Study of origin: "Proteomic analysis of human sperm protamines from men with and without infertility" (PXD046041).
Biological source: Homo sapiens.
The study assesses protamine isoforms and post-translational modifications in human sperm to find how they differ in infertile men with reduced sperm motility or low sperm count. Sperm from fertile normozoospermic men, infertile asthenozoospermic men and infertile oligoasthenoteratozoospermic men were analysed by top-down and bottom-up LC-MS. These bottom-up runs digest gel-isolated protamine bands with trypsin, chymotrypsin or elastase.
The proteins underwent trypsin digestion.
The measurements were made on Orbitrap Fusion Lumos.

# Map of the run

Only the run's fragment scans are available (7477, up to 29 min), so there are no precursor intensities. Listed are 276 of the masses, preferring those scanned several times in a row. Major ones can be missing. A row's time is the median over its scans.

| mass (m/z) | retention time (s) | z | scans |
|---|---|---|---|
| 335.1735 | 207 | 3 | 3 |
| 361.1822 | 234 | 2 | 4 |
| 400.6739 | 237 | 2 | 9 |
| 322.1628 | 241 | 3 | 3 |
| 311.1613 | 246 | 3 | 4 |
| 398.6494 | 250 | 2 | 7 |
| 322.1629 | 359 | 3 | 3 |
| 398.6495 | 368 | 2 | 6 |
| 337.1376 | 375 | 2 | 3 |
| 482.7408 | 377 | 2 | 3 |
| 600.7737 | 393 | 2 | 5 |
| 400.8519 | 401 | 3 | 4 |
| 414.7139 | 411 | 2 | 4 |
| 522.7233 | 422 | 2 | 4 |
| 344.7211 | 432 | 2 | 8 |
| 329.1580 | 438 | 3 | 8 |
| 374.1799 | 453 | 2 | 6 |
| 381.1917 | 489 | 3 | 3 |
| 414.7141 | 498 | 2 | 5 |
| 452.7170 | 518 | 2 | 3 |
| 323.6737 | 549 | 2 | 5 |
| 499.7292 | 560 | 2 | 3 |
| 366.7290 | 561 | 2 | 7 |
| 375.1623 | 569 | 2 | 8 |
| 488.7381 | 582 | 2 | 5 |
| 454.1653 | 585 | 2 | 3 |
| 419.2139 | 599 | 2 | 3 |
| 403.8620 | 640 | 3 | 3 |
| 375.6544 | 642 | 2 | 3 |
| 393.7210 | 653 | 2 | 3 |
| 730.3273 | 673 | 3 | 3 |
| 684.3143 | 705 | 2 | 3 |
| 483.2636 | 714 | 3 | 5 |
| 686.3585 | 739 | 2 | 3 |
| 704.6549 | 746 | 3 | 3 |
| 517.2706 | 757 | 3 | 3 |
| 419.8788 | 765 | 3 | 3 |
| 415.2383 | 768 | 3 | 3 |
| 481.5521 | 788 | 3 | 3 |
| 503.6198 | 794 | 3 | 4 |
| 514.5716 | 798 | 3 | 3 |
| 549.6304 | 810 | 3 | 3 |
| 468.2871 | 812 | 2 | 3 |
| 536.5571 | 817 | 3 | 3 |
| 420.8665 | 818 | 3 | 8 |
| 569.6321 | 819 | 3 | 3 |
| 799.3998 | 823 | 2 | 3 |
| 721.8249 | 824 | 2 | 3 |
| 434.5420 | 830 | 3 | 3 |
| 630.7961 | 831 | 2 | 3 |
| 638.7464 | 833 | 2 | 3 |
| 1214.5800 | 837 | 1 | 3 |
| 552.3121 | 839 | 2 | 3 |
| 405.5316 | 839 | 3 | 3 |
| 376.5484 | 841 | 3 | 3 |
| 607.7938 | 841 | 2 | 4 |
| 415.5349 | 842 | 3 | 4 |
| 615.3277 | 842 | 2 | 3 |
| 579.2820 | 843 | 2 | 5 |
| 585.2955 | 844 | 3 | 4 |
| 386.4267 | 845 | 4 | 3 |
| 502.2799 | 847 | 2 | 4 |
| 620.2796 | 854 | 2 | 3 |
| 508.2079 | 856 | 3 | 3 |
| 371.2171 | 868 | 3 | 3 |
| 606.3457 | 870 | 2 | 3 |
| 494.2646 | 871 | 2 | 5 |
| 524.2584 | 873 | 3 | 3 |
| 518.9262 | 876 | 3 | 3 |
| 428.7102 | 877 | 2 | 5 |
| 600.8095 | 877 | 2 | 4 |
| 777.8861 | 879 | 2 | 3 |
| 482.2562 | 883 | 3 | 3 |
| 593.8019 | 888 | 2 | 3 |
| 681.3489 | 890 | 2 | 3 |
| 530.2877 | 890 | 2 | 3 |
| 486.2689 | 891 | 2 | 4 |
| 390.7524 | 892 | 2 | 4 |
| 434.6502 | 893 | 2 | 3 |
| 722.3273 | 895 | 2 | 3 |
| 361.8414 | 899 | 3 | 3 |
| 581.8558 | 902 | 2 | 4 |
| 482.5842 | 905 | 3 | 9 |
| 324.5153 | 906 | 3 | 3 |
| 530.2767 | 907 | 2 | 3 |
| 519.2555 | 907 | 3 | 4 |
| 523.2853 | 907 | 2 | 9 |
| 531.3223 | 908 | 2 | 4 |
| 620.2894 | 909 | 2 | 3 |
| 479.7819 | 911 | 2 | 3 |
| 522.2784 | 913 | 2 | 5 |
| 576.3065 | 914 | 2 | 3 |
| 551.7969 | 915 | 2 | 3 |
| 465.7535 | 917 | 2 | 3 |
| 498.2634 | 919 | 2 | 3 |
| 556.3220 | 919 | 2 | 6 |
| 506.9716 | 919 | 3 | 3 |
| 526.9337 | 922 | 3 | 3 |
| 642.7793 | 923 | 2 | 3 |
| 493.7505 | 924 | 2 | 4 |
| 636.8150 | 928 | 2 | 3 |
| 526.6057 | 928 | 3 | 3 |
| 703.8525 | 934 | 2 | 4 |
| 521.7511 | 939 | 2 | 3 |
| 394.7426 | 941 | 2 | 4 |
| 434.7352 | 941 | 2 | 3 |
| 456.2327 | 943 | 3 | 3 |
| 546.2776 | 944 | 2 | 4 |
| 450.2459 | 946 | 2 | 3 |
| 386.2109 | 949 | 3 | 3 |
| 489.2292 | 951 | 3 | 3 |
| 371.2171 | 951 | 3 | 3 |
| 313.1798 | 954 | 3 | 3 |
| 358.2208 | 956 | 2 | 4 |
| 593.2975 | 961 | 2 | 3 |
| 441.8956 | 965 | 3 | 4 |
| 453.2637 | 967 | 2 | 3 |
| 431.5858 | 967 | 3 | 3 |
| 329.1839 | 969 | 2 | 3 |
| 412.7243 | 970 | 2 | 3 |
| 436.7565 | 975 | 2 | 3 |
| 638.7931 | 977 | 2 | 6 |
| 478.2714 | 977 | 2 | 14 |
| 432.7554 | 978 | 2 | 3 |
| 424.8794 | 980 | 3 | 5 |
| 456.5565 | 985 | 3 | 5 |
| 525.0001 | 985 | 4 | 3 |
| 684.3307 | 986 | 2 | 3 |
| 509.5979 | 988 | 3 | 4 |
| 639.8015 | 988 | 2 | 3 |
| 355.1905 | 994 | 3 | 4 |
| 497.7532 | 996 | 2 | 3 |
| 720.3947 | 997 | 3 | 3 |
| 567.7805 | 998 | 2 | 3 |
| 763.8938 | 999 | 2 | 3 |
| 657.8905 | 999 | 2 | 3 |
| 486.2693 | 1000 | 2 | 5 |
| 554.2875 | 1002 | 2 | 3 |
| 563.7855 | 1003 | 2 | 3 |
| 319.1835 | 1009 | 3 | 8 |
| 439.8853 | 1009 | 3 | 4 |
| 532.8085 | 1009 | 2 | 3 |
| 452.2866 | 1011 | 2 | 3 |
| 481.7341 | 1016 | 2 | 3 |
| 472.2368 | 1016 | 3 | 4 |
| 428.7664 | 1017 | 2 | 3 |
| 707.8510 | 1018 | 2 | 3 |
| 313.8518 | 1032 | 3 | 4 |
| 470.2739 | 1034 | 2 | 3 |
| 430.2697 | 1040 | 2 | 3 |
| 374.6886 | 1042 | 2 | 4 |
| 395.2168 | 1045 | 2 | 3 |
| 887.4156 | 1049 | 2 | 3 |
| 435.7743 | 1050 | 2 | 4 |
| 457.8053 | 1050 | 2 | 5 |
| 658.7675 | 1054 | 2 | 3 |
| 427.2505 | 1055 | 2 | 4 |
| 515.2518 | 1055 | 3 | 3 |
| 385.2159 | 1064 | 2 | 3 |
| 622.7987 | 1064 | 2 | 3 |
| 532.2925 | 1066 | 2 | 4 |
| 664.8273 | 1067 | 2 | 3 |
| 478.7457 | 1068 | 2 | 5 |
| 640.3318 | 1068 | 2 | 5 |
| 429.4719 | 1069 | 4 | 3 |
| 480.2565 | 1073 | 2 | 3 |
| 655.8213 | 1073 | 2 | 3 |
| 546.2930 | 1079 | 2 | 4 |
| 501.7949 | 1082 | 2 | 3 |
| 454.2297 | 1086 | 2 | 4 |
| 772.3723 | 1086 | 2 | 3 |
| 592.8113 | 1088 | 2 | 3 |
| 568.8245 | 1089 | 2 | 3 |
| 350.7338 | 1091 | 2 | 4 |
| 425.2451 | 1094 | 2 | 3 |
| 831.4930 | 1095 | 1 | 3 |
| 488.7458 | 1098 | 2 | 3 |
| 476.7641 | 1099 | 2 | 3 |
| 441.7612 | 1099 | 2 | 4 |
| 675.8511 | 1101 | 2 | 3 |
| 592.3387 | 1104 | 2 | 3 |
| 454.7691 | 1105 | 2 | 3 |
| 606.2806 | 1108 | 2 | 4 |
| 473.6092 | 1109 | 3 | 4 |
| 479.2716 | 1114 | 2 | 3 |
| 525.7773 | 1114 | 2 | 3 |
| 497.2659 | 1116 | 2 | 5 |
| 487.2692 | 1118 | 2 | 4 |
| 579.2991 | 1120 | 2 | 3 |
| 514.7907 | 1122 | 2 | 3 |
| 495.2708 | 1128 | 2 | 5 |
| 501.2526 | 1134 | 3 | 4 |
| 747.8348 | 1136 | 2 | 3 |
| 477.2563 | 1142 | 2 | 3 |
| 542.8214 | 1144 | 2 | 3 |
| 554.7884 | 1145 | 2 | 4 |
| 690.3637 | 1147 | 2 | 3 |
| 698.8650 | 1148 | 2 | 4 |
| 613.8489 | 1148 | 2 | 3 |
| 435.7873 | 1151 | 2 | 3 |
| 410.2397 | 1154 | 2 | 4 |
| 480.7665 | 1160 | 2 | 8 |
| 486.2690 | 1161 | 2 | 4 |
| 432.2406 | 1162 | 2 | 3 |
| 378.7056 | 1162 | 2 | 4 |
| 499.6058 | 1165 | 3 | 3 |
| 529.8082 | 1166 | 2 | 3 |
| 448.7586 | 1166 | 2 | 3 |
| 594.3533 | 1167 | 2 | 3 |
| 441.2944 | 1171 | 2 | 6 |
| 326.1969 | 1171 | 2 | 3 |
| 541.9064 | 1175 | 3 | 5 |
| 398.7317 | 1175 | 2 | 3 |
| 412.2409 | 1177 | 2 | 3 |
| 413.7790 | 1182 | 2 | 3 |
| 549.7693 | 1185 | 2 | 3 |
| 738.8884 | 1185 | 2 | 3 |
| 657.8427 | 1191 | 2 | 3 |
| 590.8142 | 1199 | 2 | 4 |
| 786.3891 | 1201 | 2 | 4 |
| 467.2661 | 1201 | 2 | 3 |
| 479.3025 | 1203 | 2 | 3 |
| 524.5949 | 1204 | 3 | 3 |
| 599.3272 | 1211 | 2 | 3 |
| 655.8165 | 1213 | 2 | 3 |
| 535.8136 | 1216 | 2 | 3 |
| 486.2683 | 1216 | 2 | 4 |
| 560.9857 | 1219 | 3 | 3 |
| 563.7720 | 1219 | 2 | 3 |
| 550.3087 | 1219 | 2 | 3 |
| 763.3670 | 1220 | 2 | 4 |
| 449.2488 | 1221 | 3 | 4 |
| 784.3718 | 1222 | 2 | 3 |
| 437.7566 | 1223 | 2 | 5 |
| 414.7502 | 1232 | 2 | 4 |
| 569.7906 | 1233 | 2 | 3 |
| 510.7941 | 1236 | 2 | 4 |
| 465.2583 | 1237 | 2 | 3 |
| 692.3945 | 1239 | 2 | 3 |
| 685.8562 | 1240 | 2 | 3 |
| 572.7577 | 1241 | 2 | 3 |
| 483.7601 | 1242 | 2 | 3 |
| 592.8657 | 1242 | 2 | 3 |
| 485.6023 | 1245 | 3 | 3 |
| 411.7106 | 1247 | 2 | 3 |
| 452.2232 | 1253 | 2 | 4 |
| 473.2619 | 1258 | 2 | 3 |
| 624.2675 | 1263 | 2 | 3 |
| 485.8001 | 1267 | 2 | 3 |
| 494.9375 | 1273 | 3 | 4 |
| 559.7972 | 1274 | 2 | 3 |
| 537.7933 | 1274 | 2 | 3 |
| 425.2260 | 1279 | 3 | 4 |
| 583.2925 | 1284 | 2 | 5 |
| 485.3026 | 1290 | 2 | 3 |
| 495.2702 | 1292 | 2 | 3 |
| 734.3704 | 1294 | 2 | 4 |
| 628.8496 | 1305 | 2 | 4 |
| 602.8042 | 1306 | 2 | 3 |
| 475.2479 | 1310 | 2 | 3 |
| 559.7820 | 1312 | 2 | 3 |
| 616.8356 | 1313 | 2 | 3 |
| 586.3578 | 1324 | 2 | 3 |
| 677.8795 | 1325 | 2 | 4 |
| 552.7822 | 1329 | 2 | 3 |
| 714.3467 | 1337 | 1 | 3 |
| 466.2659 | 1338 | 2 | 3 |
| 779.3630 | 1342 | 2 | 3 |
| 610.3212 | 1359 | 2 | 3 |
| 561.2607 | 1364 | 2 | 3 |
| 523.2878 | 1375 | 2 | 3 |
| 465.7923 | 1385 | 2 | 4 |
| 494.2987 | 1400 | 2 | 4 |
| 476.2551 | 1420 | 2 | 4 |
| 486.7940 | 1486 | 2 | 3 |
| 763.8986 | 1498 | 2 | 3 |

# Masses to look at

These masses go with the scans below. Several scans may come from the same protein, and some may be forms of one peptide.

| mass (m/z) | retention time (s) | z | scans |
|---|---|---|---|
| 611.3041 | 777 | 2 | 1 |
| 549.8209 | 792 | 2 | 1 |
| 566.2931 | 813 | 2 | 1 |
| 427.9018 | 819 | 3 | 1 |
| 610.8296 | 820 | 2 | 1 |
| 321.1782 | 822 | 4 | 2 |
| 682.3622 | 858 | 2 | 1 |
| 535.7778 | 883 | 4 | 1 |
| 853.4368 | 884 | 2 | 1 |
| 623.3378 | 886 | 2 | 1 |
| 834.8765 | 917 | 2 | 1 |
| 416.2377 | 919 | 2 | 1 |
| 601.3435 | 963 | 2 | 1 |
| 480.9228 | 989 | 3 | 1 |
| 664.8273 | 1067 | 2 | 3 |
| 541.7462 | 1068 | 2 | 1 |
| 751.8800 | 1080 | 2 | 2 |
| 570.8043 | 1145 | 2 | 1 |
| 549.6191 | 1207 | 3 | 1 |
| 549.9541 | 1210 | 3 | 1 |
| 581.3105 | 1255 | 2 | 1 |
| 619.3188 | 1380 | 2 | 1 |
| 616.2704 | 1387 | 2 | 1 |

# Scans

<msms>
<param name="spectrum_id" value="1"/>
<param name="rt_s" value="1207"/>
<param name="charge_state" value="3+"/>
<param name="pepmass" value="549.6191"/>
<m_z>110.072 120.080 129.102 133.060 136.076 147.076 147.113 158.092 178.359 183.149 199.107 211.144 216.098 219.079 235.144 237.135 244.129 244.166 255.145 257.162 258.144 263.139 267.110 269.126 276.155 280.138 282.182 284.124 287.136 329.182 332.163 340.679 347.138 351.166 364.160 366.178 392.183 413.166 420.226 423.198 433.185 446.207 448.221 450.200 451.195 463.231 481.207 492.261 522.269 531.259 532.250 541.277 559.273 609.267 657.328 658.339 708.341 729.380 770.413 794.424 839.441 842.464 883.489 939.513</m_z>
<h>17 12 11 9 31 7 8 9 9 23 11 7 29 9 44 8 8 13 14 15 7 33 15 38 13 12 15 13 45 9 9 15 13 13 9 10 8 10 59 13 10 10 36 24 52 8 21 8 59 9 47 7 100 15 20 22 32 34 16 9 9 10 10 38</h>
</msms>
Peptide call: YVAM(+15.99)QVPIAVPADEK (99%)
Protein: Isoform 3 of Calcium-binding tyrosine phosphorylation-regulated protein (CABYR, O75952-3)
Peak identities: 129.102 [y1-H2O], 136.076 [immonium Y], 147.113 [y1], 235.144 [a2], 258.144 [y2-H2O], 263.139 [b2], 276.155 [y2], 280.138 [y5(2+)], 282.182 [int(PIA)], 284.124 [int(PAD)], 347.138 [int(AM(+15.99)Q)], 413.166 [int(PADE)], 446.207 [int(VAM(+15.99)Q)], 481.207 [b4], 559.273 [y5], 609.267 [b5], 658.339 [y6], 708.341 [b6], 729.380 [y7], 842.464 [y8], 939.513 [y9]

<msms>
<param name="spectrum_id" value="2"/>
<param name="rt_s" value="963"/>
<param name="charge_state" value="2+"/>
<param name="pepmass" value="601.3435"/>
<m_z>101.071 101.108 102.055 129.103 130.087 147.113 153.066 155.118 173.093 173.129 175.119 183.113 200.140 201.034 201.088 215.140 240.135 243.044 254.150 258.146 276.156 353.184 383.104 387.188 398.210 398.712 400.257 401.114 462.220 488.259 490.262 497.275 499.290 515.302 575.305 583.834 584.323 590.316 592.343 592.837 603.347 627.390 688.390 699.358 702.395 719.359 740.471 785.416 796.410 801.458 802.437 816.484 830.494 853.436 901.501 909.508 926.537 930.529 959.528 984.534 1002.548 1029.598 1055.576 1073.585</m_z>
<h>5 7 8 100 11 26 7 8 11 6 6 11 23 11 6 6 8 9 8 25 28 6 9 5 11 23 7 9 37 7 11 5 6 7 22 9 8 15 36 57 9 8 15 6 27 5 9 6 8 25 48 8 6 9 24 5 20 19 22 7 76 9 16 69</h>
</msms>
Peptide call: KATVNLLGEEK (99%)
Protein: Receptor expression-enhancing protein 5 (REEP5, Q00765)
Peak identities: 101.108 [a1], 102.055 [immonium E], 129.103 [y1-H2O], 130.087 [y1-NH3], 147.113 [y1], 173.093 [int(AT)], 183.113 [b2-NH3], 200.140 [b2], 258.146 [y2-H2O], 276.156 [y2], 387.188 [y3-H2O], 400.257 [b4], 462.220 [y4], 497.275 [b5-NH3], 575.305 [y5], 592.343 [parent-H2O(2+)], 592.837 [parent-NH3(2+)], 627.390 [b6], 688.390 [y6], 740.471 [b7], 802.437 [y7], 901.501 [y8], 909.508 [b9-NH3], 926.537 [b9], 984.534 [y9-H2O], 1002.548 [y9], 1055.576 [b10], 1073.585 [y10]

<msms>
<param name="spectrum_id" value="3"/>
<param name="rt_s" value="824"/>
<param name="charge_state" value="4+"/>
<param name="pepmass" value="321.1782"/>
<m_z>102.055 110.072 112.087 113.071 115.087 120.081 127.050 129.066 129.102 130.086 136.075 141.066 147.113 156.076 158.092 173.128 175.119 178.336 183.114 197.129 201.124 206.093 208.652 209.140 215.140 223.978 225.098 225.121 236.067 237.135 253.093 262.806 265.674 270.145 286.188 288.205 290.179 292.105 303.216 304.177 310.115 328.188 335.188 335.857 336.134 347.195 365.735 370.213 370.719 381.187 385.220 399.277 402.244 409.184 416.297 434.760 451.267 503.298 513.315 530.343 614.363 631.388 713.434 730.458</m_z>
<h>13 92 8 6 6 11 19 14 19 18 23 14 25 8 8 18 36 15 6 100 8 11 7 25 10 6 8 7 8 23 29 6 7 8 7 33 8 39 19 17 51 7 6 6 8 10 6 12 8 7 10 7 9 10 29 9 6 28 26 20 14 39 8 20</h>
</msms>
Peptide call: ELGDHVTNLRK (99%)
Protein: Ferritin heavy chain (FTH1, P02794)
Peak identities: 102.055 [a1], 110.072 [immonium H], 112.087 [immonium R-NH3], 129.102 [y1-H2O], 130.086 [y1-NH3], 147.113 [y1], 208.652 [y3(2+)], 215.140 [a2], 225.121 [b2-H2O], 265.674 [y4(2+)], 286.188 [y2-NH3], 303.216 [y2], 310.115 [int(GDH)], 328.188 [y8(3+)], 347.195 [y9(3+)], 365.735 [y6(2+)], 399.277 [y3-NH3], 409.184 [int(GDHV)], 416.297 [y3], 513.315 [y4-NH3], 530.343 [y4], 614.363 [y5-NH3], 631.388 [y5], 713.434 [y6-NH3], 730.458 [y6]

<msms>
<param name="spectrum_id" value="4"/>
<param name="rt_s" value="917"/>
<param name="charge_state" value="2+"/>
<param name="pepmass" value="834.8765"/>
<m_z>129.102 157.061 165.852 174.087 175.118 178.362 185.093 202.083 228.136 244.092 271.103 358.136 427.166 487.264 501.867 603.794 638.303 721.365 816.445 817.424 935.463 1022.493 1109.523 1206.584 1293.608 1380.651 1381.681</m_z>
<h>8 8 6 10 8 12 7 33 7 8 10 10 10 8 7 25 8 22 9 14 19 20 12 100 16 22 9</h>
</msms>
Peptide call: NSSSSPSSVDYAASGPR (99%)
Protein: Spermatogenesis-associated protein 7 (SPATA7, Q9P0W8)
Peak identities: 174.087 [a2], 175.118 [y1], 185.093 [int(SP)], 202.083 [b2], 271.103 [b3-H2O], 358.136 [b4-H2O], 487.264 [y5], 603.794 [y12(2+)], 638.303 [y13-H2O(2+)], 721.365 [y7], 935.463 [y9], 1022.493 [y10], 1109.523 [y11], 1206.584 [y12], 1293.608 [y13], 1380.651 [y14]

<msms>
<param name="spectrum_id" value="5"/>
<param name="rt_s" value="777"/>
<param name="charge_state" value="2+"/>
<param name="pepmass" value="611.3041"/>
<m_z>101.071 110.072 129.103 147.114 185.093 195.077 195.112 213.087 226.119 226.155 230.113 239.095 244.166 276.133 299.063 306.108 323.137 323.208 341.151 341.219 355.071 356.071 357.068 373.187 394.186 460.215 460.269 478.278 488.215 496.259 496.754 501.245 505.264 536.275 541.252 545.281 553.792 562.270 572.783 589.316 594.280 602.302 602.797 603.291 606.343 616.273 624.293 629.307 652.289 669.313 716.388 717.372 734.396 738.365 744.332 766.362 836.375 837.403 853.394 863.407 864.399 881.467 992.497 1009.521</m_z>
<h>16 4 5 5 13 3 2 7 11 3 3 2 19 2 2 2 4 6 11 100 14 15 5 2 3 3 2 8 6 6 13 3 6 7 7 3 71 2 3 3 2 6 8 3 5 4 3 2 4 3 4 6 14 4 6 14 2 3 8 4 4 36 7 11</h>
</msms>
Peptide call: DPQFQQHPPK (99%)
Protein: Isoform 3 of Calcium-binding tyrosine phosphorylation-regulated protein (CABYR, O75952-3)
Peak identities: 101.071 [immonium Q], 110.072 [immonium H], 129.103 [y1-H2O], 147.114 [y1], 185.093 [a2], 195.077 [b2-H2O], 195.112 [int(PP)], 213.087 [b2], 226.119 [int(PQ)], 226.155 [y2-H2O], 244.166 [y2], 276.133 [int(QF)], 323.137 [b3-H2O], 323.208 [y3-H2O], 341.219 [y3], 373.187 [int(PQF)], 394.186 [int(QQH)], 460.269 [y4-H2O], 478.278 [y4], 488.215 [b4], 496.754 [y8-NH3(2+)], 501.245 [int(PQFQ)], 505.264 [y8(2+)], 541.252 [int(FQQH)], 545.281 [y9-NH3(2+)], 553.792 [y9(2+)], 589.316 [y5-NH3], 602.302 [parent-H2O(2+)], 602.797 [parent-NH3(2+)], 606.343 [y5], 616.273 [b5], 629.307 [int(PQFQQ)], 717.372 [y6-NH3], 734.396 [y6], 744.332 [b6], 766.362 [int(PQFQQH)], 881.467 [y7], 992.497 [y8-NH3], 1009.521 [y8]

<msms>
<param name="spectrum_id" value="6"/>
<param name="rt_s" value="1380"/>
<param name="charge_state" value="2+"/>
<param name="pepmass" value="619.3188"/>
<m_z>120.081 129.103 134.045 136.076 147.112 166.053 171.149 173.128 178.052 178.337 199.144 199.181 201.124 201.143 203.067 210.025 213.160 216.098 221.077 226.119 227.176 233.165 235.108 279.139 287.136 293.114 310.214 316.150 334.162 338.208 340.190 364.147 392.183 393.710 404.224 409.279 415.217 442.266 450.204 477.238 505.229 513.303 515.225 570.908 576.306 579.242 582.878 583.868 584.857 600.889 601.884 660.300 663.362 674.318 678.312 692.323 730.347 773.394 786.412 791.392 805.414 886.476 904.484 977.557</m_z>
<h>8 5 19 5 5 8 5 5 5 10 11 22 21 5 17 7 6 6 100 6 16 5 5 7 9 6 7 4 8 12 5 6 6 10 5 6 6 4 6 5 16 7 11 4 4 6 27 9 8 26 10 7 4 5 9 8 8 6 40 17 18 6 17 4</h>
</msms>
Peptide call: LISQAYEVLSD (99%)
Protein: DnaJ homolog subfamily A member 4 (DNAJA4, Q8WW22)
Peak identities: 134.045 [y1], 136.076 [immonium Y], 199.181 [a2], 203.067 [y2-H2O], 221.077 [y2], 227.176 [b2], 287.136 [int(SQA)], 316.150 [y3-H2O], 334.162 [y3], 392.183 [int(YEV)], 415.217 [y4-H2O], 442.266 [b4], 513.303 [b5], 805.414 [b7], 886.476 [b8-H2O], 904.484 [b8]

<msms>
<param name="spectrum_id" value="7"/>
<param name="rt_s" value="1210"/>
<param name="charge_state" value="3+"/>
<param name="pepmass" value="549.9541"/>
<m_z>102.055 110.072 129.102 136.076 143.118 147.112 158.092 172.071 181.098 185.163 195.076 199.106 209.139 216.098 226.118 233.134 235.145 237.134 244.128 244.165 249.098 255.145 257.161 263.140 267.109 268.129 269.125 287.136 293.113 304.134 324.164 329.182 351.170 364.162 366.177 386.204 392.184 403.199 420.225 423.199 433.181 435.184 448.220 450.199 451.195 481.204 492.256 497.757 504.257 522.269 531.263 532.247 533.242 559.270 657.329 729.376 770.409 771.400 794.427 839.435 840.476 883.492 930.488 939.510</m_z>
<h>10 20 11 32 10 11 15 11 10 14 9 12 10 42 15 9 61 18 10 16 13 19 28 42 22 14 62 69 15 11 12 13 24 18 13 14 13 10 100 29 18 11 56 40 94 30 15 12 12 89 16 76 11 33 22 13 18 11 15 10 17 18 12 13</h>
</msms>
Peptide call: YVAM(+15.99)QVPIAVPADEK as its M+1 isotope (75%); alternatively none of these (25%)
Protein: Isoform 3 of Calcium-binding tyrosine phosphorylation-regulated protein (CABYR, O75952-3), if the peptide is right
Peak identities: 102.055 [immonium E], 129.102 [y1-H2O], 136.076 [immonium Y], 147.112 [y1], 235.145 [a2], 263.140 [b2], 481.204 [b4], 559.270 [y5], 729.376 [y7], 939.510 [y9]

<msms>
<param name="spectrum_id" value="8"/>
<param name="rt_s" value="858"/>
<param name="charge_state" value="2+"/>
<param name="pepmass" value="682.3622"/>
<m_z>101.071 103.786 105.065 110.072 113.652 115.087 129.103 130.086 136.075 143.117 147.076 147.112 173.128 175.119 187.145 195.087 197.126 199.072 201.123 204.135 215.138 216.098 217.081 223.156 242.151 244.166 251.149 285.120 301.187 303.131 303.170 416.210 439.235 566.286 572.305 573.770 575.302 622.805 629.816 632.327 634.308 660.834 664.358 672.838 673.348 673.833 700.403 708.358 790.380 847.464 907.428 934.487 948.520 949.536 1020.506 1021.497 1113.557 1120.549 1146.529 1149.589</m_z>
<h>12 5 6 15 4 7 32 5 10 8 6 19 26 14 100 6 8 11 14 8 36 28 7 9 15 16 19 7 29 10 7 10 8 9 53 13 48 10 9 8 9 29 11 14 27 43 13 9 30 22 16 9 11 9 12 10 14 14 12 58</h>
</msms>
Peptide call: TISNTFKPSSPGK (99%)
Protein: Cilia-and flagella-associated protein 96 (CFAP96, A7E2U8)
Peak identities: 129.103 [y1-H2O], 130.086 [y1-NH3], 147.112 [y1], 173.128 [int(IS-CO)], 187.145 [a2], 197.126 [b2-H2O], 201.123 [int(IS)], 204.135 [y2], 215.138 [b2], 216.098 [int(NT)], 285.120 [int(SNT-H2O)], 301.187 [y3], 303.131 [int(SNT)], 416.210 [b4], 566.286 [y11-H2O(2+)], 572.305 [y6], 575.302 [y11(2+)], 673.348 [parent-H2O(2+)], 700.403 [y7], 847.464 [y8], 948.520 [y9], 1149.589 [y11]

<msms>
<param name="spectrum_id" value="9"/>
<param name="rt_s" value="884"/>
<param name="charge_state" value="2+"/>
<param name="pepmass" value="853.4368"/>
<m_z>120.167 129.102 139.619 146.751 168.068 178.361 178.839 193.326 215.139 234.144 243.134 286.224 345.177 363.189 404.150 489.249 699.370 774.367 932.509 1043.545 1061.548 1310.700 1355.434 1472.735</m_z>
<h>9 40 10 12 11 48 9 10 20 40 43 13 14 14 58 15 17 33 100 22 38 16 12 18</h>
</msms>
Peptide call: LEC(+57.02)LKEPGKTSVESK as its M+1 isotope (85%); alternatively none of these (15%)
Protein: Isoform 3 of Calcium-binding tyrosine phosphorylation-regulated protein (CABYR, O75952-3) (or a close relative)
Peak identities: 129.102 [y1-H2O], 215.139 [a2], 234.144 [y2], 243.134 [b2], 345.177 [y3-H2O], 363.189 [y3], 932.509 [y9], 1043.545 [y10-H2O], 1061.548 [y10]

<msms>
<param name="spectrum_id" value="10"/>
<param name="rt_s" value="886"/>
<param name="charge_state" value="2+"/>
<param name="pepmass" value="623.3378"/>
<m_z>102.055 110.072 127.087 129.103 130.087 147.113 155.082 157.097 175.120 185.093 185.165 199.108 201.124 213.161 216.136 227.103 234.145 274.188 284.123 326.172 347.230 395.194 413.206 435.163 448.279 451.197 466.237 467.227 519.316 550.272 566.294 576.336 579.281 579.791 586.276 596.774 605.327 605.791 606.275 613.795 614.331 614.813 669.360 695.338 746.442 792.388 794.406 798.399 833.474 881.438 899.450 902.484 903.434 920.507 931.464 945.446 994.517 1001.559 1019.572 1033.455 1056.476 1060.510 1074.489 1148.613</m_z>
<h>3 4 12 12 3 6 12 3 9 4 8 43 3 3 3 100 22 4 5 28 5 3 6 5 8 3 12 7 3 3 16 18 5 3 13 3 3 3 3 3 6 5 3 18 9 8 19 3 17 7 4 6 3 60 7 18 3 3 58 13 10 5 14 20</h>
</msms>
Peptide call: PEVSSK(+42.01)GATISK (90%)
Protein: Histone H2B type 1-A (H2BC1, Q96A08)
Peak identities: 102.055 [immonium E], 129.103 [y1-H2O], 130.087 [y1-NH3], 147.113 [y1], 199.108 [a2], 201.124 [int(IS)], 216.136 [y2-H2O], 227.103 [b2], 234.145 [y2], 326.172 [b3], 347.230 [y3], 395.194 [b4-H2O], 413.206 [b4], 448.279 [y4], 519.316 [y5], 566.294 [y11-NH3(2+)], 576.336 [y6], 614.331 [parent-H2O(2+)], 746.442 [y7], 798.399 [b8], 833.474 [y8], 881.438 [b9-H2O], 899.450 [b9], 920.507 [y9], 994.517 [b10-H2O], 1001.559 [y10-H2O], 1019.572 [y10], 1148.613 [y11]

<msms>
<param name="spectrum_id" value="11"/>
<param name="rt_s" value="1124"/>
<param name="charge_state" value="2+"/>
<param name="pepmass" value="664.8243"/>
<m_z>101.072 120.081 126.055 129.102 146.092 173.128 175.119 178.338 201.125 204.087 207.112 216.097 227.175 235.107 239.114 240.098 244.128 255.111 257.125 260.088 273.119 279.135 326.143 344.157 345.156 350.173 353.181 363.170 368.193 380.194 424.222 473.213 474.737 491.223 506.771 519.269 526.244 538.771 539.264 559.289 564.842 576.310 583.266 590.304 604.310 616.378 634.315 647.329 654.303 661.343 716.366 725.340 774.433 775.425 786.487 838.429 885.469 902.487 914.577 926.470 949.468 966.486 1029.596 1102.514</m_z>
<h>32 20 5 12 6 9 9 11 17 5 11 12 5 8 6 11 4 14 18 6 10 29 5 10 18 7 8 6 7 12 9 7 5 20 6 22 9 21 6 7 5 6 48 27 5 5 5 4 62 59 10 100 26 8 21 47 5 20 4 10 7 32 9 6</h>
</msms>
Peptide call: FSQQLAAGGM(+15.99)FR (99%)
Protein: Piercer of microtubule wall 1 protein (PIERCE1, Q5BN46)
Peak identities: 101.072 [immonium Q], 120.081 [immonium F], 175.119 [y1], 207.112 [a2], 216.097 [int(SQ)], 235.107 [b2], 257.125 [int(QQ)], 344.157 [int(SQQ)], 345.156 [b3-H2O], 363.170 [b3], 473.213 [b4-H2O], 491.223 [b4], 519.269 [y5-CH4SO], 526.244 [y4], 539.264 [y10-NH3(2+)], 576.310 [a5], 583.266 [y5], 590.304 [y6-CH4SO], 604.310 [b5], 654.303 [y6], 661.343 [y7-CH4SO], 725.340 [y7], 838.429 [y8], 902.487 [y9-CH4SO], 949.468 [y9-NH3], 966.486 [y9]

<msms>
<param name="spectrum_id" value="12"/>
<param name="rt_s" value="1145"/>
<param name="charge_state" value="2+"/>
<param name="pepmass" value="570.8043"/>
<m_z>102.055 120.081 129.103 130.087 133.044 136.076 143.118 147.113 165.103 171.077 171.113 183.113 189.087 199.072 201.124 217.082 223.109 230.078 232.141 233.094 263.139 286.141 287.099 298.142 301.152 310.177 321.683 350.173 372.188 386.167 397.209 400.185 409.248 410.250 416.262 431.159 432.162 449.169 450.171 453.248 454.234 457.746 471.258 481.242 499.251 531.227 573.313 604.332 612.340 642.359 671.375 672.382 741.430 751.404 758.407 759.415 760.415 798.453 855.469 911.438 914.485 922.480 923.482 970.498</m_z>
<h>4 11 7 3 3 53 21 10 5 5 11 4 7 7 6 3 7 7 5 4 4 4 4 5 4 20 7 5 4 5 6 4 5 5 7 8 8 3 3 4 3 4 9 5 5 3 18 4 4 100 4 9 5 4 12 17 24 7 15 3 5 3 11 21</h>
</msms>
Peptide call: GLDGGVPEAIGR (99%)
Protein: Cilia- and flagella-associated protein 77 (CFAP77, Q6ZQR2)
Peak identities: 102.055 [immonium E], 143.118 [a2], 171.113 [b2], 230.078 [int(DGG)], 232.141 [y2], 286.141 [b3], 298.142 [int(PEA)], 321.683 [y6(2+)], 372.188 [a5], 397.209 [int(VPEA)], 400.185 [b5], 416.262 [y4], 471.258 [a6], 481.242 [b6-H2O], 499.251 [b6], 642.359 [y6], 741.430 [y7], 798.453 [y8], 855.469 [y9], 970.498 [y10]

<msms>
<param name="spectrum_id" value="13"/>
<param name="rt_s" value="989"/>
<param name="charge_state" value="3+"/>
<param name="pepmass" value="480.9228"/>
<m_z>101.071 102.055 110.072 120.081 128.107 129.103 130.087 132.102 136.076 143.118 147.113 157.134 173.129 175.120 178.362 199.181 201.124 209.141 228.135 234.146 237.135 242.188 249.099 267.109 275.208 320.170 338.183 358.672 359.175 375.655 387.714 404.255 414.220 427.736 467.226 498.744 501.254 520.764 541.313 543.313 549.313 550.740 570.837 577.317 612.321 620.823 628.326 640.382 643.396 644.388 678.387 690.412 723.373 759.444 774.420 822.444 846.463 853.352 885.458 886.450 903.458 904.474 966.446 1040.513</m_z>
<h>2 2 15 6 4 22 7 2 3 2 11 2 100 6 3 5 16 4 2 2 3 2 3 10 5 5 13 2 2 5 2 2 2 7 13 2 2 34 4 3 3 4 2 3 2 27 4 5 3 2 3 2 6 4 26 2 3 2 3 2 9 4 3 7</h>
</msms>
Peptide call: SISIHEPQ(+0.98)C(+57.02)LKK (85%); alternatively none of these (15%)
Protein: Zinc finger protein 475 (ZNF475, A0A1B0GTH9)
Peak identities: 102.055 [immonium E], 110.072 [immonium H], 129.103 [y1-H2O], 130.087 [y1-NH3], 147.113 [y1], 173.129 [a2], 201.124 [b2], 242.188 [int(LK)], 249.099 [int(HE-H2O)], 267.109 [int(HE)], 275.208 [y2], 320.170 [int(SIH-H2O)], 338.183 [int(SIH)], 387.714 [y6(2+)], 414.220 [y10(3+)], 467.226 [int(SIHE)], 520.764 [y8(2+)], 620.823 [y10(2+)], 774.420 [y6], 885.458 [y7-H2O], 903.458 [y7], 1040.513 [y8]

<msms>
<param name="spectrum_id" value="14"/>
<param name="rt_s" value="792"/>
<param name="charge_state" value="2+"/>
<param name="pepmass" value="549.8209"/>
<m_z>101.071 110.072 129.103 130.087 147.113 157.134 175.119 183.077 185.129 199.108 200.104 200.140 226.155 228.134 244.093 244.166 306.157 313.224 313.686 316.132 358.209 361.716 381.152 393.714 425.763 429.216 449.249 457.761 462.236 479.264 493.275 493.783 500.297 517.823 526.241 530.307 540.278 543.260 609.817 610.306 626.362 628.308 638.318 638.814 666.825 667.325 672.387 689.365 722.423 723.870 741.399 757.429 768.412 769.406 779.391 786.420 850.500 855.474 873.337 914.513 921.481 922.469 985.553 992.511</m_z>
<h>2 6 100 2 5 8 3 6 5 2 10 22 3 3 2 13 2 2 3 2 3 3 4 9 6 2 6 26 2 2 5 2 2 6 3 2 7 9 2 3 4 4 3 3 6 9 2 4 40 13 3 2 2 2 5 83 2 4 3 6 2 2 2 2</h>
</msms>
Peptide call: LAKPAM(+15.99)LNPK (99%)
Protein: Probable inactive serine protease 37 (PRSS37, A4D1T9)
Peak identities: 129.103 [y1-H2O], 130.087 [y1-NH3], 147.113 [y1], 157.134 [a2], 185.129 [b2], 226.155 [y2-H2O], 244.166 [y2], 313.224 [b3], 316.132 [int(PAM(+15.99))], 358.209 [y3], 361.716 [y7-CH4SO(2+)], 393.714 [y7(2+)], 425.763 [y8-CH4SO(2+)], 429.216 [int(PAM(+15.99)L)], 449.249 [y8-NH3(2+)], 457.761 [y8(2+)], 493.275 [y9(2+)], 517.823 [parent-CH4SO(2+)], 543.260 [int(PAM(+15.99)LN)], 689.365 [y6], 722.423 [y7-CH4SO], 786.420 [y7], 855.474 [b8], 914.513 [y8], 985.553 [y9]

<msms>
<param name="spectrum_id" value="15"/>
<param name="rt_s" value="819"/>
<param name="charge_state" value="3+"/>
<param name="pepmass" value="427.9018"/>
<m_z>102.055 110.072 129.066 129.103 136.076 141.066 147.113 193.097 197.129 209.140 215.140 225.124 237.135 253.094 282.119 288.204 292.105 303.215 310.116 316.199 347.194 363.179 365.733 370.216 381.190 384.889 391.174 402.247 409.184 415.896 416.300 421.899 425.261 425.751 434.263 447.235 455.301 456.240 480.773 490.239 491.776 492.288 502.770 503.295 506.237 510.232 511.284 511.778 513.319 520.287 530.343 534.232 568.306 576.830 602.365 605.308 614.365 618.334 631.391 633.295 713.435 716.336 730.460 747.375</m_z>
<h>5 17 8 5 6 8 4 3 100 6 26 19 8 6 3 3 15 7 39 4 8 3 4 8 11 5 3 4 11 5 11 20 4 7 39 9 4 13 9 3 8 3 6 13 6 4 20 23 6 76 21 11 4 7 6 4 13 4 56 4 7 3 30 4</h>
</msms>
The same neutral mass as scan 3, at another charge and at about the same time. The peaks in common include that scan's y1, y2, y3, y4, y5, y6, y6(2+) and y9(3+).
Peptide call: ELGDHVTNLRK (99%)
Protein: Ferritin heavy chain (FTH1, P02794)
Peak identities: 102.055 [a1], 110.072 [immonium H], 129.103 [y1-H2O], 147.113 [y1], 209.140 [int(HV-CO)], 215.140 [a2], 225.124 [b2-H2O], 237.135 [int(HV)], 253.094 [int(DH)], 303.215 [y2], 310.116 [int(GDH)], 316.199 [y5(2+)], 347.194 [y9(3+)], 365.733 [y6(2+)], 384.889 [y10(3+)], 409.184 [int(GDHV)], 416.300 [y3], 421.899 [parent-H2O(3+)], 425.261 [y7-H2O(2+)], 425.751 [y7-NH3(2+)], 434.263 [y7(2+)], 491.776 [y8(2+)], 511.284 [y9-H2O(2+)], 511.778 [y9-NH3(2+)], 513.319 [y4-NH3], 520.287 [y9(2+)], 530.343 [y4], 534.232 [b5-H2O], 576.830 [y10(2+)], 614.365 [y5-NH3], 631.391 [y5], 633.295 [b6-H2O], 713.435 [y6-NH3], 730.460 [y6]

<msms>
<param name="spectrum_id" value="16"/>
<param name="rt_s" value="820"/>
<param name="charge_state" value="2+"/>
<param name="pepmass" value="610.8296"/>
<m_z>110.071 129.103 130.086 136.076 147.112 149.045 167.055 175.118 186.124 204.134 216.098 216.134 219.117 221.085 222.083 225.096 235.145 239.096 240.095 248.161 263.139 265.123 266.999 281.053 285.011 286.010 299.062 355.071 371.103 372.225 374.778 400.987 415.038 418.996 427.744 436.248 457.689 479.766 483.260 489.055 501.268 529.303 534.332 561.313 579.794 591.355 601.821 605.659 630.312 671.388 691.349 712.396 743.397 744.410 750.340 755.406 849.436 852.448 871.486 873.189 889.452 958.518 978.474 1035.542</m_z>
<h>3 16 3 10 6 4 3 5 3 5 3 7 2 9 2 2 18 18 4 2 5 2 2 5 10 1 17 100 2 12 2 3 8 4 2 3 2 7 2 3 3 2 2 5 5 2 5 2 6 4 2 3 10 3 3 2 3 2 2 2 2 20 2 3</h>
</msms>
Peptide call: YVSKLEEPAGK (99%)
Protein: Protein disulfide-isomerase-like protein of the testis (PDILT, Q8N807)
Peak identities: 129.103 [y1-H2O], 130.086 [y1-NH3], 136.076 [immonium Y], 147.112 [y1], 186.124 [y2-H2O], 204.134 [y2], 235.145 [a2], 263.139 [b2], 372.225 [y4], 436.248 [y8(2+)], 479.766 [y9(2+)], 483.260 [y5-H2O], 501.268 [y5], 529.303 [y10(2+)], 591.355 [b5], 601.821 [parent-H2O(2+)], 630.312 [y6], 743.397 [y7], 849.436 [b7], 871.486 [y8], 958.518 [y9]

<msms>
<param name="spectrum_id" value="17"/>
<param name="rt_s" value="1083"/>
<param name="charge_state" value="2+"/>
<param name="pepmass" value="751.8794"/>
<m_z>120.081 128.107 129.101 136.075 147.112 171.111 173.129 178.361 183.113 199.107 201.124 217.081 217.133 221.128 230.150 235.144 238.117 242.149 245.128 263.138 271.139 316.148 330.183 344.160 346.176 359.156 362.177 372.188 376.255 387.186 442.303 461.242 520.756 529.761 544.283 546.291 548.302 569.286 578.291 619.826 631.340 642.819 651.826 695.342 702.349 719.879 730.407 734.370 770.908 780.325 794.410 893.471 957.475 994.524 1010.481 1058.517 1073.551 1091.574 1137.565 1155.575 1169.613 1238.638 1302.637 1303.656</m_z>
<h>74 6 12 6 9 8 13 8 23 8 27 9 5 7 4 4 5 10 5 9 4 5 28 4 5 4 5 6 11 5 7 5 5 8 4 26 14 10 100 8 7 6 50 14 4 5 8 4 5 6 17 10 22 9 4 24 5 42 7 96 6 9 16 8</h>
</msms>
Peptide call: VTFPTYVM(+15.99)GDTKK (99%)
Protein: Isoform 3 of Calcium-binding tyrosine phosphorylation-regulated protein (CABYR, O75952-3)
Peak identities: 120.081 [immonium F], 129.101 [y1-H2O], 136.075 [immonium Y], 147.112 [y1], 171.111 [int(PT-CO)], 173.129 [a2], 183.113 [b2-H2O], 199.107 [int(PT)], 201.124 [b2], 217.081 [int(DT)], 217.133 [int(FP-CO)], 230.150 [int(TK)], 235.144 [int(YV-CO)], 245.128 [int(FP)], 263.138 [int(YV)], 330.183 [b3-H2O], 346.176 [int(TFP)], 376.255 [y3], 461.242 [int(PTYV)], 520.756 [y9-H2O(2+)], 529.761 [y9(2+)], 546.291 [b5], 548.302 [y5], 569.286 [y10-H2O(2+)], 578.291 [y10(2+)], 619.826 [y11-CH4SO(2+)], 631.340 [y6-CH4SO], 642.819 [y11-H2O(2+)], 651.826 [y11(2+)], 695.342 [y6], 702.349 [y12(2+)], 719.879 [parent-CH4SO(2+)], 730.407 [y7-CH4SO], 794.410 [y7], 893.471 [y8-CH4SO], 957.475 [y8], 994.524 [y9-CH4SO], 1058.517 [y9], 1091.574 [y10-CH4SO], 1137.565 [y10-H2O], 1155.575 [y10], 1238.638 [y11-CH4SO], 1302.637 [y11]

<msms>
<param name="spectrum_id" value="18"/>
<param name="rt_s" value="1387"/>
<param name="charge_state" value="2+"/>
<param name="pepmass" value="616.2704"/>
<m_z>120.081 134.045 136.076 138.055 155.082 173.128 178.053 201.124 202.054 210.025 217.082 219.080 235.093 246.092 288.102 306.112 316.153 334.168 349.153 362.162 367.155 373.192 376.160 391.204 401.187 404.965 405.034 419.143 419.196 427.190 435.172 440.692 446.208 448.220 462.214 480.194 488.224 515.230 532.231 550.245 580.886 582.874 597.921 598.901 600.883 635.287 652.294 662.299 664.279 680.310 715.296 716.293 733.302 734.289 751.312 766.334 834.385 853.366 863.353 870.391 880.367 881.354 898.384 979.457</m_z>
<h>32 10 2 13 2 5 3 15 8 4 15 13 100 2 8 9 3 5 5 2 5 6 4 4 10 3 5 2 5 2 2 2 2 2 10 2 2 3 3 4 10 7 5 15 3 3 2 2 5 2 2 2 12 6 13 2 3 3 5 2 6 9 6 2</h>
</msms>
Peptide call: AM(+15.99)SIMNSFVTD (99%)
Protein: Histone H2B type 1-A (H2BC1, Q96A08)
Peak identities: 120.081 [immonium F], 134.045 [y1], 155.082 [b2-CH4SO], 173.128 [int(SI-CO)], 201.124 [int(SI)], 217.082 [y2-H2O], 219.080 [b2], 235.093 [y2], 246.092 [int(MN)], 288.102 [b3-H2O], 306.112 [b3], 316.153 [y3-H2O], 349.153 [int(NSF)], 391.204 [a4], 401.187 [b4-H2O], 419.196 [b4], 446.208 [int(SIMN)], 448.220 [int(NSFV)], 480.194 [int(MNSF)], 532.231 [b5-H2O], 664.279 [b6], 733.302 [b7-H2O], 734.289 [b7-NH3], 751.312 [b7], 834.385 [b8-CH4SO], 870.391 [a8], 880.367 [b8-H2O], 881.354 [b8-NH3], 898.384 [b8]

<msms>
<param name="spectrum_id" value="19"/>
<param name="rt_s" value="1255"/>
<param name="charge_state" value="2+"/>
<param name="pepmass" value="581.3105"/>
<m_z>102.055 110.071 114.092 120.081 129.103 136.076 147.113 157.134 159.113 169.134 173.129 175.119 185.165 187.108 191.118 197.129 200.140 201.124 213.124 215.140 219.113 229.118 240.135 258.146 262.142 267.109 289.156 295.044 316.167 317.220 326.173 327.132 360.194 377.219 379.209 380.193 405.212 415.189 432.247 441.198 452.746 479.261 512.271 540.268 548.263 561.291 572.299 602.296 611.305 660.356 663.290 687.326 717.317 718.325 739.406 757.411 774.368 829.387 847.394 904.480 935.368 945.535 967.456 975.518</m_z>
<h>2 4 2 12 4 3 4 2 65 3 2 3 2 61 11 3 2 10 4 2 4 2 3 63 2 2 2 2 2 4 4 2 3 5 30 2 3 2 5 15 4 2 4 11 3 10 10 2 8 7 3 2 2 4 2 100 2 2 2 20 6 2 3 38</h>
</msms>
Peptide call: SVAFPVEDVAK (99%)
Protein: Isoform 3 of Calcium-binding tyrosine phosphorylation-regulated protein (CABYR, O75952-3)
Peak identities: 102.055 [immonium E], 120.081 [immonium F], 129.103 [y1-H2O], 147.113 [y1], 159.113 [a2], 169.134 [int(PV-CO)], 187.108 [b2], 191.118 [int(AF-CO)], 197.129 [int(PV)], 200.140 [y2-H2O], 201.124 [y2-NH3], 219.113 [int(AF)], 229.118 [int(VE)], 240.135 [b3-H2O], 258.146 [b3], 316.167 [int(AFP)], 317.220 [y3], 326.173 [int(PVE)], 377.219 [a4], 379.209 [y7(2+)], 405.212 [b4], 432.247 [y4], 441.198 [int(PVED)], 452.746 [y8(2+)], 479.261 [y9-H2O(2+)], 540.268 [int(PVEDV)], 561.291 [y5], 611.305 [int(PVEDVA)], 660.356 [y6], 739.406 [y7-H2O], 757.411 [y7], 904.480 [y8], 975.518 [y9]

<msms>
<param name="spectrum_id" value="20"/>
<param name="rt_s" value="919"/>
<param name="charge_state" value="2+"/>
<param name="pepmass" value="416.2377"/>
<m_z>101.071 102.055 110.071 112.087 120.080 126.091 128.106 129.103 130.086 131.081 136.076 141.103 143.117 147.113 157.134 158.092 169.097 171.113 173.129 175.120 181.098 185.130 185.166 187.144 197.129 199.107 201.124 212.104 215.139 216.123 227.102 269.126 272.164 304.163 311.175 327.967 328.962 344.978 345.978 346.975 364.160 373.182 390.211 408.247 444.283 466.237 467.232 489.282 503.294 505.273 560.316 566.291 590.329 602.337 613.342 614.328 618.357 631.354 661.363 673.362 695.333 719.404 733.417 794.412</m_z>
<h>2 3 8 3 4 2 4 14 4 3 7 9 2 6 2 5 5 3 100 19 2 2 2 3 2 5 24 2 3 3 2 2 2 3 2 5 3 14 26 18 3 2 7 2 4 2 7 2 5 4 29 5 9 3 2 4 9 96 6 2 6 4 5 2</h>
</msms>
Peptide call: SIAGLTNR (85%); alternatively TVAGSGIAR (10%)
The evidence is split between these peptides.
Protein: Uncharacterized protein C10orf120 (C10orf120, Q5SQS8)
Peak identities for the first candidate: 112.087 [immonium R-NH3], 143.117 [int(GL-CO)], 157.134 [int(IA-CO)], 158.092 [y1-NH3], 171.113 [int(GL)], 173.129 [a2], 175.120 [y1], 185.130 [int(IA)], 187.144 [int(LT-CO)], 197.129 [int(LT-H2O)], 201.124 [b2], 215.139 [int(LT)], 272.164 [b3], 311.175 [b4-H2O], 373.182 [y3-NH3], 390.211 [y3], 503.294 [y4], 560.316 [y5], 613.342 [y6-H2O], 614.328 [y6-NH3], 631.354 [y6]

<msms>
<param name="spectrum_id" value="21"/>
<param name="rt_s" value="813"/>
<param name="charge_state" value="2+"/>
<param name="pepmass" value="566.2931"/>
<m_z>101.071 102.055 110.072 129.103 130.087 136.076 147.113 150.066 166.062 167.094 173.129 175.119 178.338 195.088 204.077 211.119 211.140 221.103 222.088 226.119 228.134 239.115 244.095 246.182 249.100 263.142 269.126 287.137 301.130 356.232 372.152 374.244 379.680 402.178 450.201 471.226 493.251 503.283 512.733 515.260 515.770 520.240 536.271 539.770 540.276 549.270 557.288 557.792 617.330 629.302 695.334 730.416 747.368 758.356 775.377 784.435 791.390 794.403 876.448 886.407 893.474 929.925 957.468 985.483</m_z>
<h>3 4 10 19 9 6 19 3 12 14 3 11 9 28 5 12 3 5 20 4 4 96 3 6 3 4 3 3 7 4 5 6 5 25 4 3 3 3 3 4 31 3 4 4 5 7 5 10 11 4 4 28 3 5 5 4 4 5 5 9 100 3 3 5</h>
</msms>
Peptide call: THYLNEQVK (99%)
Protein: Ferritin heavy chain (FTH1, P02794)
Peak identities: 101.071 [immonium Q], 102.055 [immonium E], 110.072 [immonium H], 129.103 [y1-H2O], 130.087 [y1-NH3], 136.076 [immonium Y], 147.113 [y1], 211.119 [a2], 221.103 [b2-H2O], 228.134 [int(LN)], 239.115 [b2], 244.095 [int(NE)], 246.182 [y2], 301.130 [int(HY)], 356.232 [y3-H2O], 372.152 [int(NEQ)], 374.244 [y3], 379.680 [b6(2+)], 402.178 [b3], 503.283 [y4], 515.260 [b4], 515.770 [y8(2+)], 520.240 [int(YLNE)], 557.288 [parent-H2O(2+)], 617.330 [y5], 629.302 [b5], 730.416 [y6], 758.356 [b6], 876.448 [y7-NH3], 886.407 [b7], 893.474 [y7], 985.483 [b8]

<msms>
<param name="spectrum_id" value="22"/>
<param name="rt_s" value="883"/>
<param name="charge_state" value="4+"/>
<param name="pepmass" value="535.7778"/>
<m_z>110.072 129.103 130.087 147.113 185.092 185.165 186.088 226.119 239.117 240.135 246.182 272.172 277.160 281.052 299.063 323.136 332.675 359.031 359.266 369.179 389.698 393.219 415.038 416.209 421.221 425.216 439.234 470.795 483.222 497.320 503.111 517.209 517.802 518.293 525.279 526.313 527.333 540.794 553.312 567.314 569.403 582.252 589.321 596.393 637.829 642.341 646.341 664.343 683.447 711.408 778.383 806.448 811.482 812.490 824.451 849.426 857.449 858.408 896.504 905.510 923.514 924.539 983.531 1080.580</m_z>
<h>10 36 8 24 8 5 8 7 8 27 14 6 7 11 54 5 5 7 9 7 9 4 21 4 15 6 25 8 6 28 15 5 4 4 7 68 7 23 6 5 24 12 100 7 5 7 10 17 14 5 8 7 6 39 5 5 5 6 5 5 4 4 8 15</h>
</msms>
Peptide call: HTLSPQNANPPSGQDVPRPK (99%)
Protein: Isoform 3 of Calcium-binding tyrosine phosphorylation-regulated protein (CABYR, O75952-3)
Peak identities: 110.072 [immonium H], 129.103 [y1-H2O], 130.087 [y1-NH3], 147.113 [y1], 185.092 [int(SP)], 186.088 [int(NA)], 226.119 [int(PQ)], 239.117 [b2], 332.675 [b6(2+)], 389.698 [b7(2+)], 393.219 [y11(3+)], 416.209 [b8-H2O(2+)], 421.221 [b4-H2O], 425.216 [b8(2+)], 439.234 [b4], 497.320 [y4], 540.794 [y10(2+)], 582.252 [int(PPSGQD)], 589.321 [y11(2+)], 596.393 [y5], 637.829 [y12-NH3(2+)], 646.341 [y12(2+)], 664.343 [b6], 711.408 [y6], 778.383 [b7], 849.426 [b8], 896.504 [y8], 983.531 [y9], 1080.580 [y10]

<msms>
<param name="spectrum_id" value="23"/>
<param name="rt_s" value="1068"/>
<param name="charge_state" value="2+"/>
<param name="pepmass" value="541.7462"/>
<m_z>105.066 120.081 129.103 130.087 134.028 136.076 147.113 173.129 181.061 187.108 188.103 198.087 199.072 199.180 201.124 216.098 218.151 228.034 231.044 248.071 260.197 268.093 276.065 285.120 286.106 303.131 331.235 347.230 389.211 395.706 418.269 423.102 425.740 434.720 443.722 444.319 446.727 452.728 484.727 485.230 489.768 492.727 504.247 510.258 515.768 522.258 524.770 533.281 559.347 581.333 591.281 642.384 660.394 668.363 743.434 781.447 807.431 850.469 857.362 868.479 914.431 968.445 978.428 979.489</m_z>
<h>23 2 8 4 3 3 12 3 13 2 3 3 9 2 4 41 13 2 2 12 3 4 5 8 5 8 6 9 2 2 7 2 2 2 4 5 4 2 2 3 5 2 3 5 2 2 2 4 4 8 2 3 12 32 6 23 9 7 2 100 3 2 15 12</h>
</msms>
Peptide call: N(+0.98)C(+57.02)M(+15.99)TDLLAK (99%)
Protein: Receptor expression-enhancing protein 5 (REEP5, Q00765)
Peak identities: 129.103 [y1-H2O], 130.087 [y1-NH3], 147.113 [y1], 201.124 [y2-NH3], 218.151 [y2], 248.071 [a2], 276.065 [b2], 331.235 [y3], 395.706 [y7-NH3(2+)], 423.102 [b3], 444.319 [y4], 559.347 [y5], 642.384 [y6-H2O], 660.394 [y6], 743.434 [y7-CH4SO], 807.431 [y7]

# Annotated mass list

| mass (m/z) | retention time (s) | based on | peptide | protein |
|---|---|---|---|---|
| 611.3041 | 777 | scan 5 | DPQFQQHPPK | CABYR |
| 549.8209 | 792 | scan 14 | LAKPAM(+15.99)LNPK | PRSS37 |
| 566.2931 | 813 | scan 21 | THYLNEQVK | FTH1 |
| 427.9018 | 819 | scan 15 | ELGDHVTNLRK | FTH1 |
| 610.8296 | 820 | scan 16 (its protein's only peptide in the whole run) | YVSKLEEPAGK | PDILT (rests on one peptide) |
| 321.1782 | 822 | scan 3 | ELGDHVTNLRK | FTH1 |
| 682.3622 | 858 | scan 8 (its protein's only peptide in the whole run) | TISNTFKPSSPGK | CFAP96 (rests on one peptide) |
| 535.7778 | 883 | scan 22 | HTLSPQNANPPSGQDVPRPK | CABYR |
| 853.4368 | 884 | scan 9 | LEC(+57.02)LKEPGKTSVESK as its M+1 isotope | CABYR (or a close relative) |
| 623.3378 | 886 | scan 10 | PEVSSK(+42.01)GATISK | H2BC1 |
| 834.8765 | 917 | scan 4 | NSSSSPSSVDYAASGPR | SPATA7 |
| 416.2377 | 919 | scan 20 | SIAGLTNR | C10orf120 |
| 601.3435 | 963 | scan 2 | KATVNLLGEEK | REEP5 |
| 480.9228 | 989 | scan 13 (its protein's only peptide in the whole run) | SISIHEPQ(+0.98)C(+57.02)LKK | ZNF475 (rests on one peptide) |
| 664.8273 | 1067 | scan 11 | FSQQLAAGGM(+15.99)FR | PIERCE1 |
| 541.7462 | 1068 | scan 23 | N(+0.98)C(+57.02)M(+15.99)TDLLAK | REEP5 |
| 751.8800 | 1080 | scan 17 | VTFPTYVM(+15.99)GDTKK | CABYR |
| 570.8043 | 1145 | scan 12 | GLDGGVPEAIGR | CFAP77 |
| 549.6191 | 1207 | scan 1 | YVAM(+15.99)QVPIAVPADEK | CABYR |
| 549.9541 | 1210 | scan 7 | YVAM(+15.99)QVPIAVPADEK as its M+1 isotope (uncertain) | CABYR, if the peptide is right |
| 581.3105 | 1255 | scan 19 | SVAFPVEDVAK | CABYR |
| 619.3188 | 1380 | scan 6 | LISQAYEVLSD | DNAJA4 |
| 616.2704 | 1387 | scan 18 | AM(+15.99)SIMNSFVTD | H2BC1 |

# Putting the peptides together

- Scans 1, 5, 9, 17, 19 and 22: 6 peptides of Isoform 3 of Calcium-binding tyrosine phosphorylation-regulated protein (CABYR, O75952-3). These scans cover residues 80-94, 232-254, 290-304, 308-327 and 333-343 of its 379 residues. 1 of the peptides could also come from a close relative. Scan 7 may belong here too.
- Scans 2 and 23: 2 peptides of Receptor expression-enhancing protein 5 (REEP5, Q00765). These scans cover residues 17-25 and 176-186 of its 189 residues.
- Scans 3, 15 and 21: 2 peptides of Ferritin heavy chain (FTH1, P02794). These scans cover residues 136-144 and 148-158 of its 183 residues.
- Scans 10 and 18: 2 peptides of Histone H2B type 1-A (H2BC1, Q96A08). These scans cover residues 2-13 and 60-70 of its 127 residues.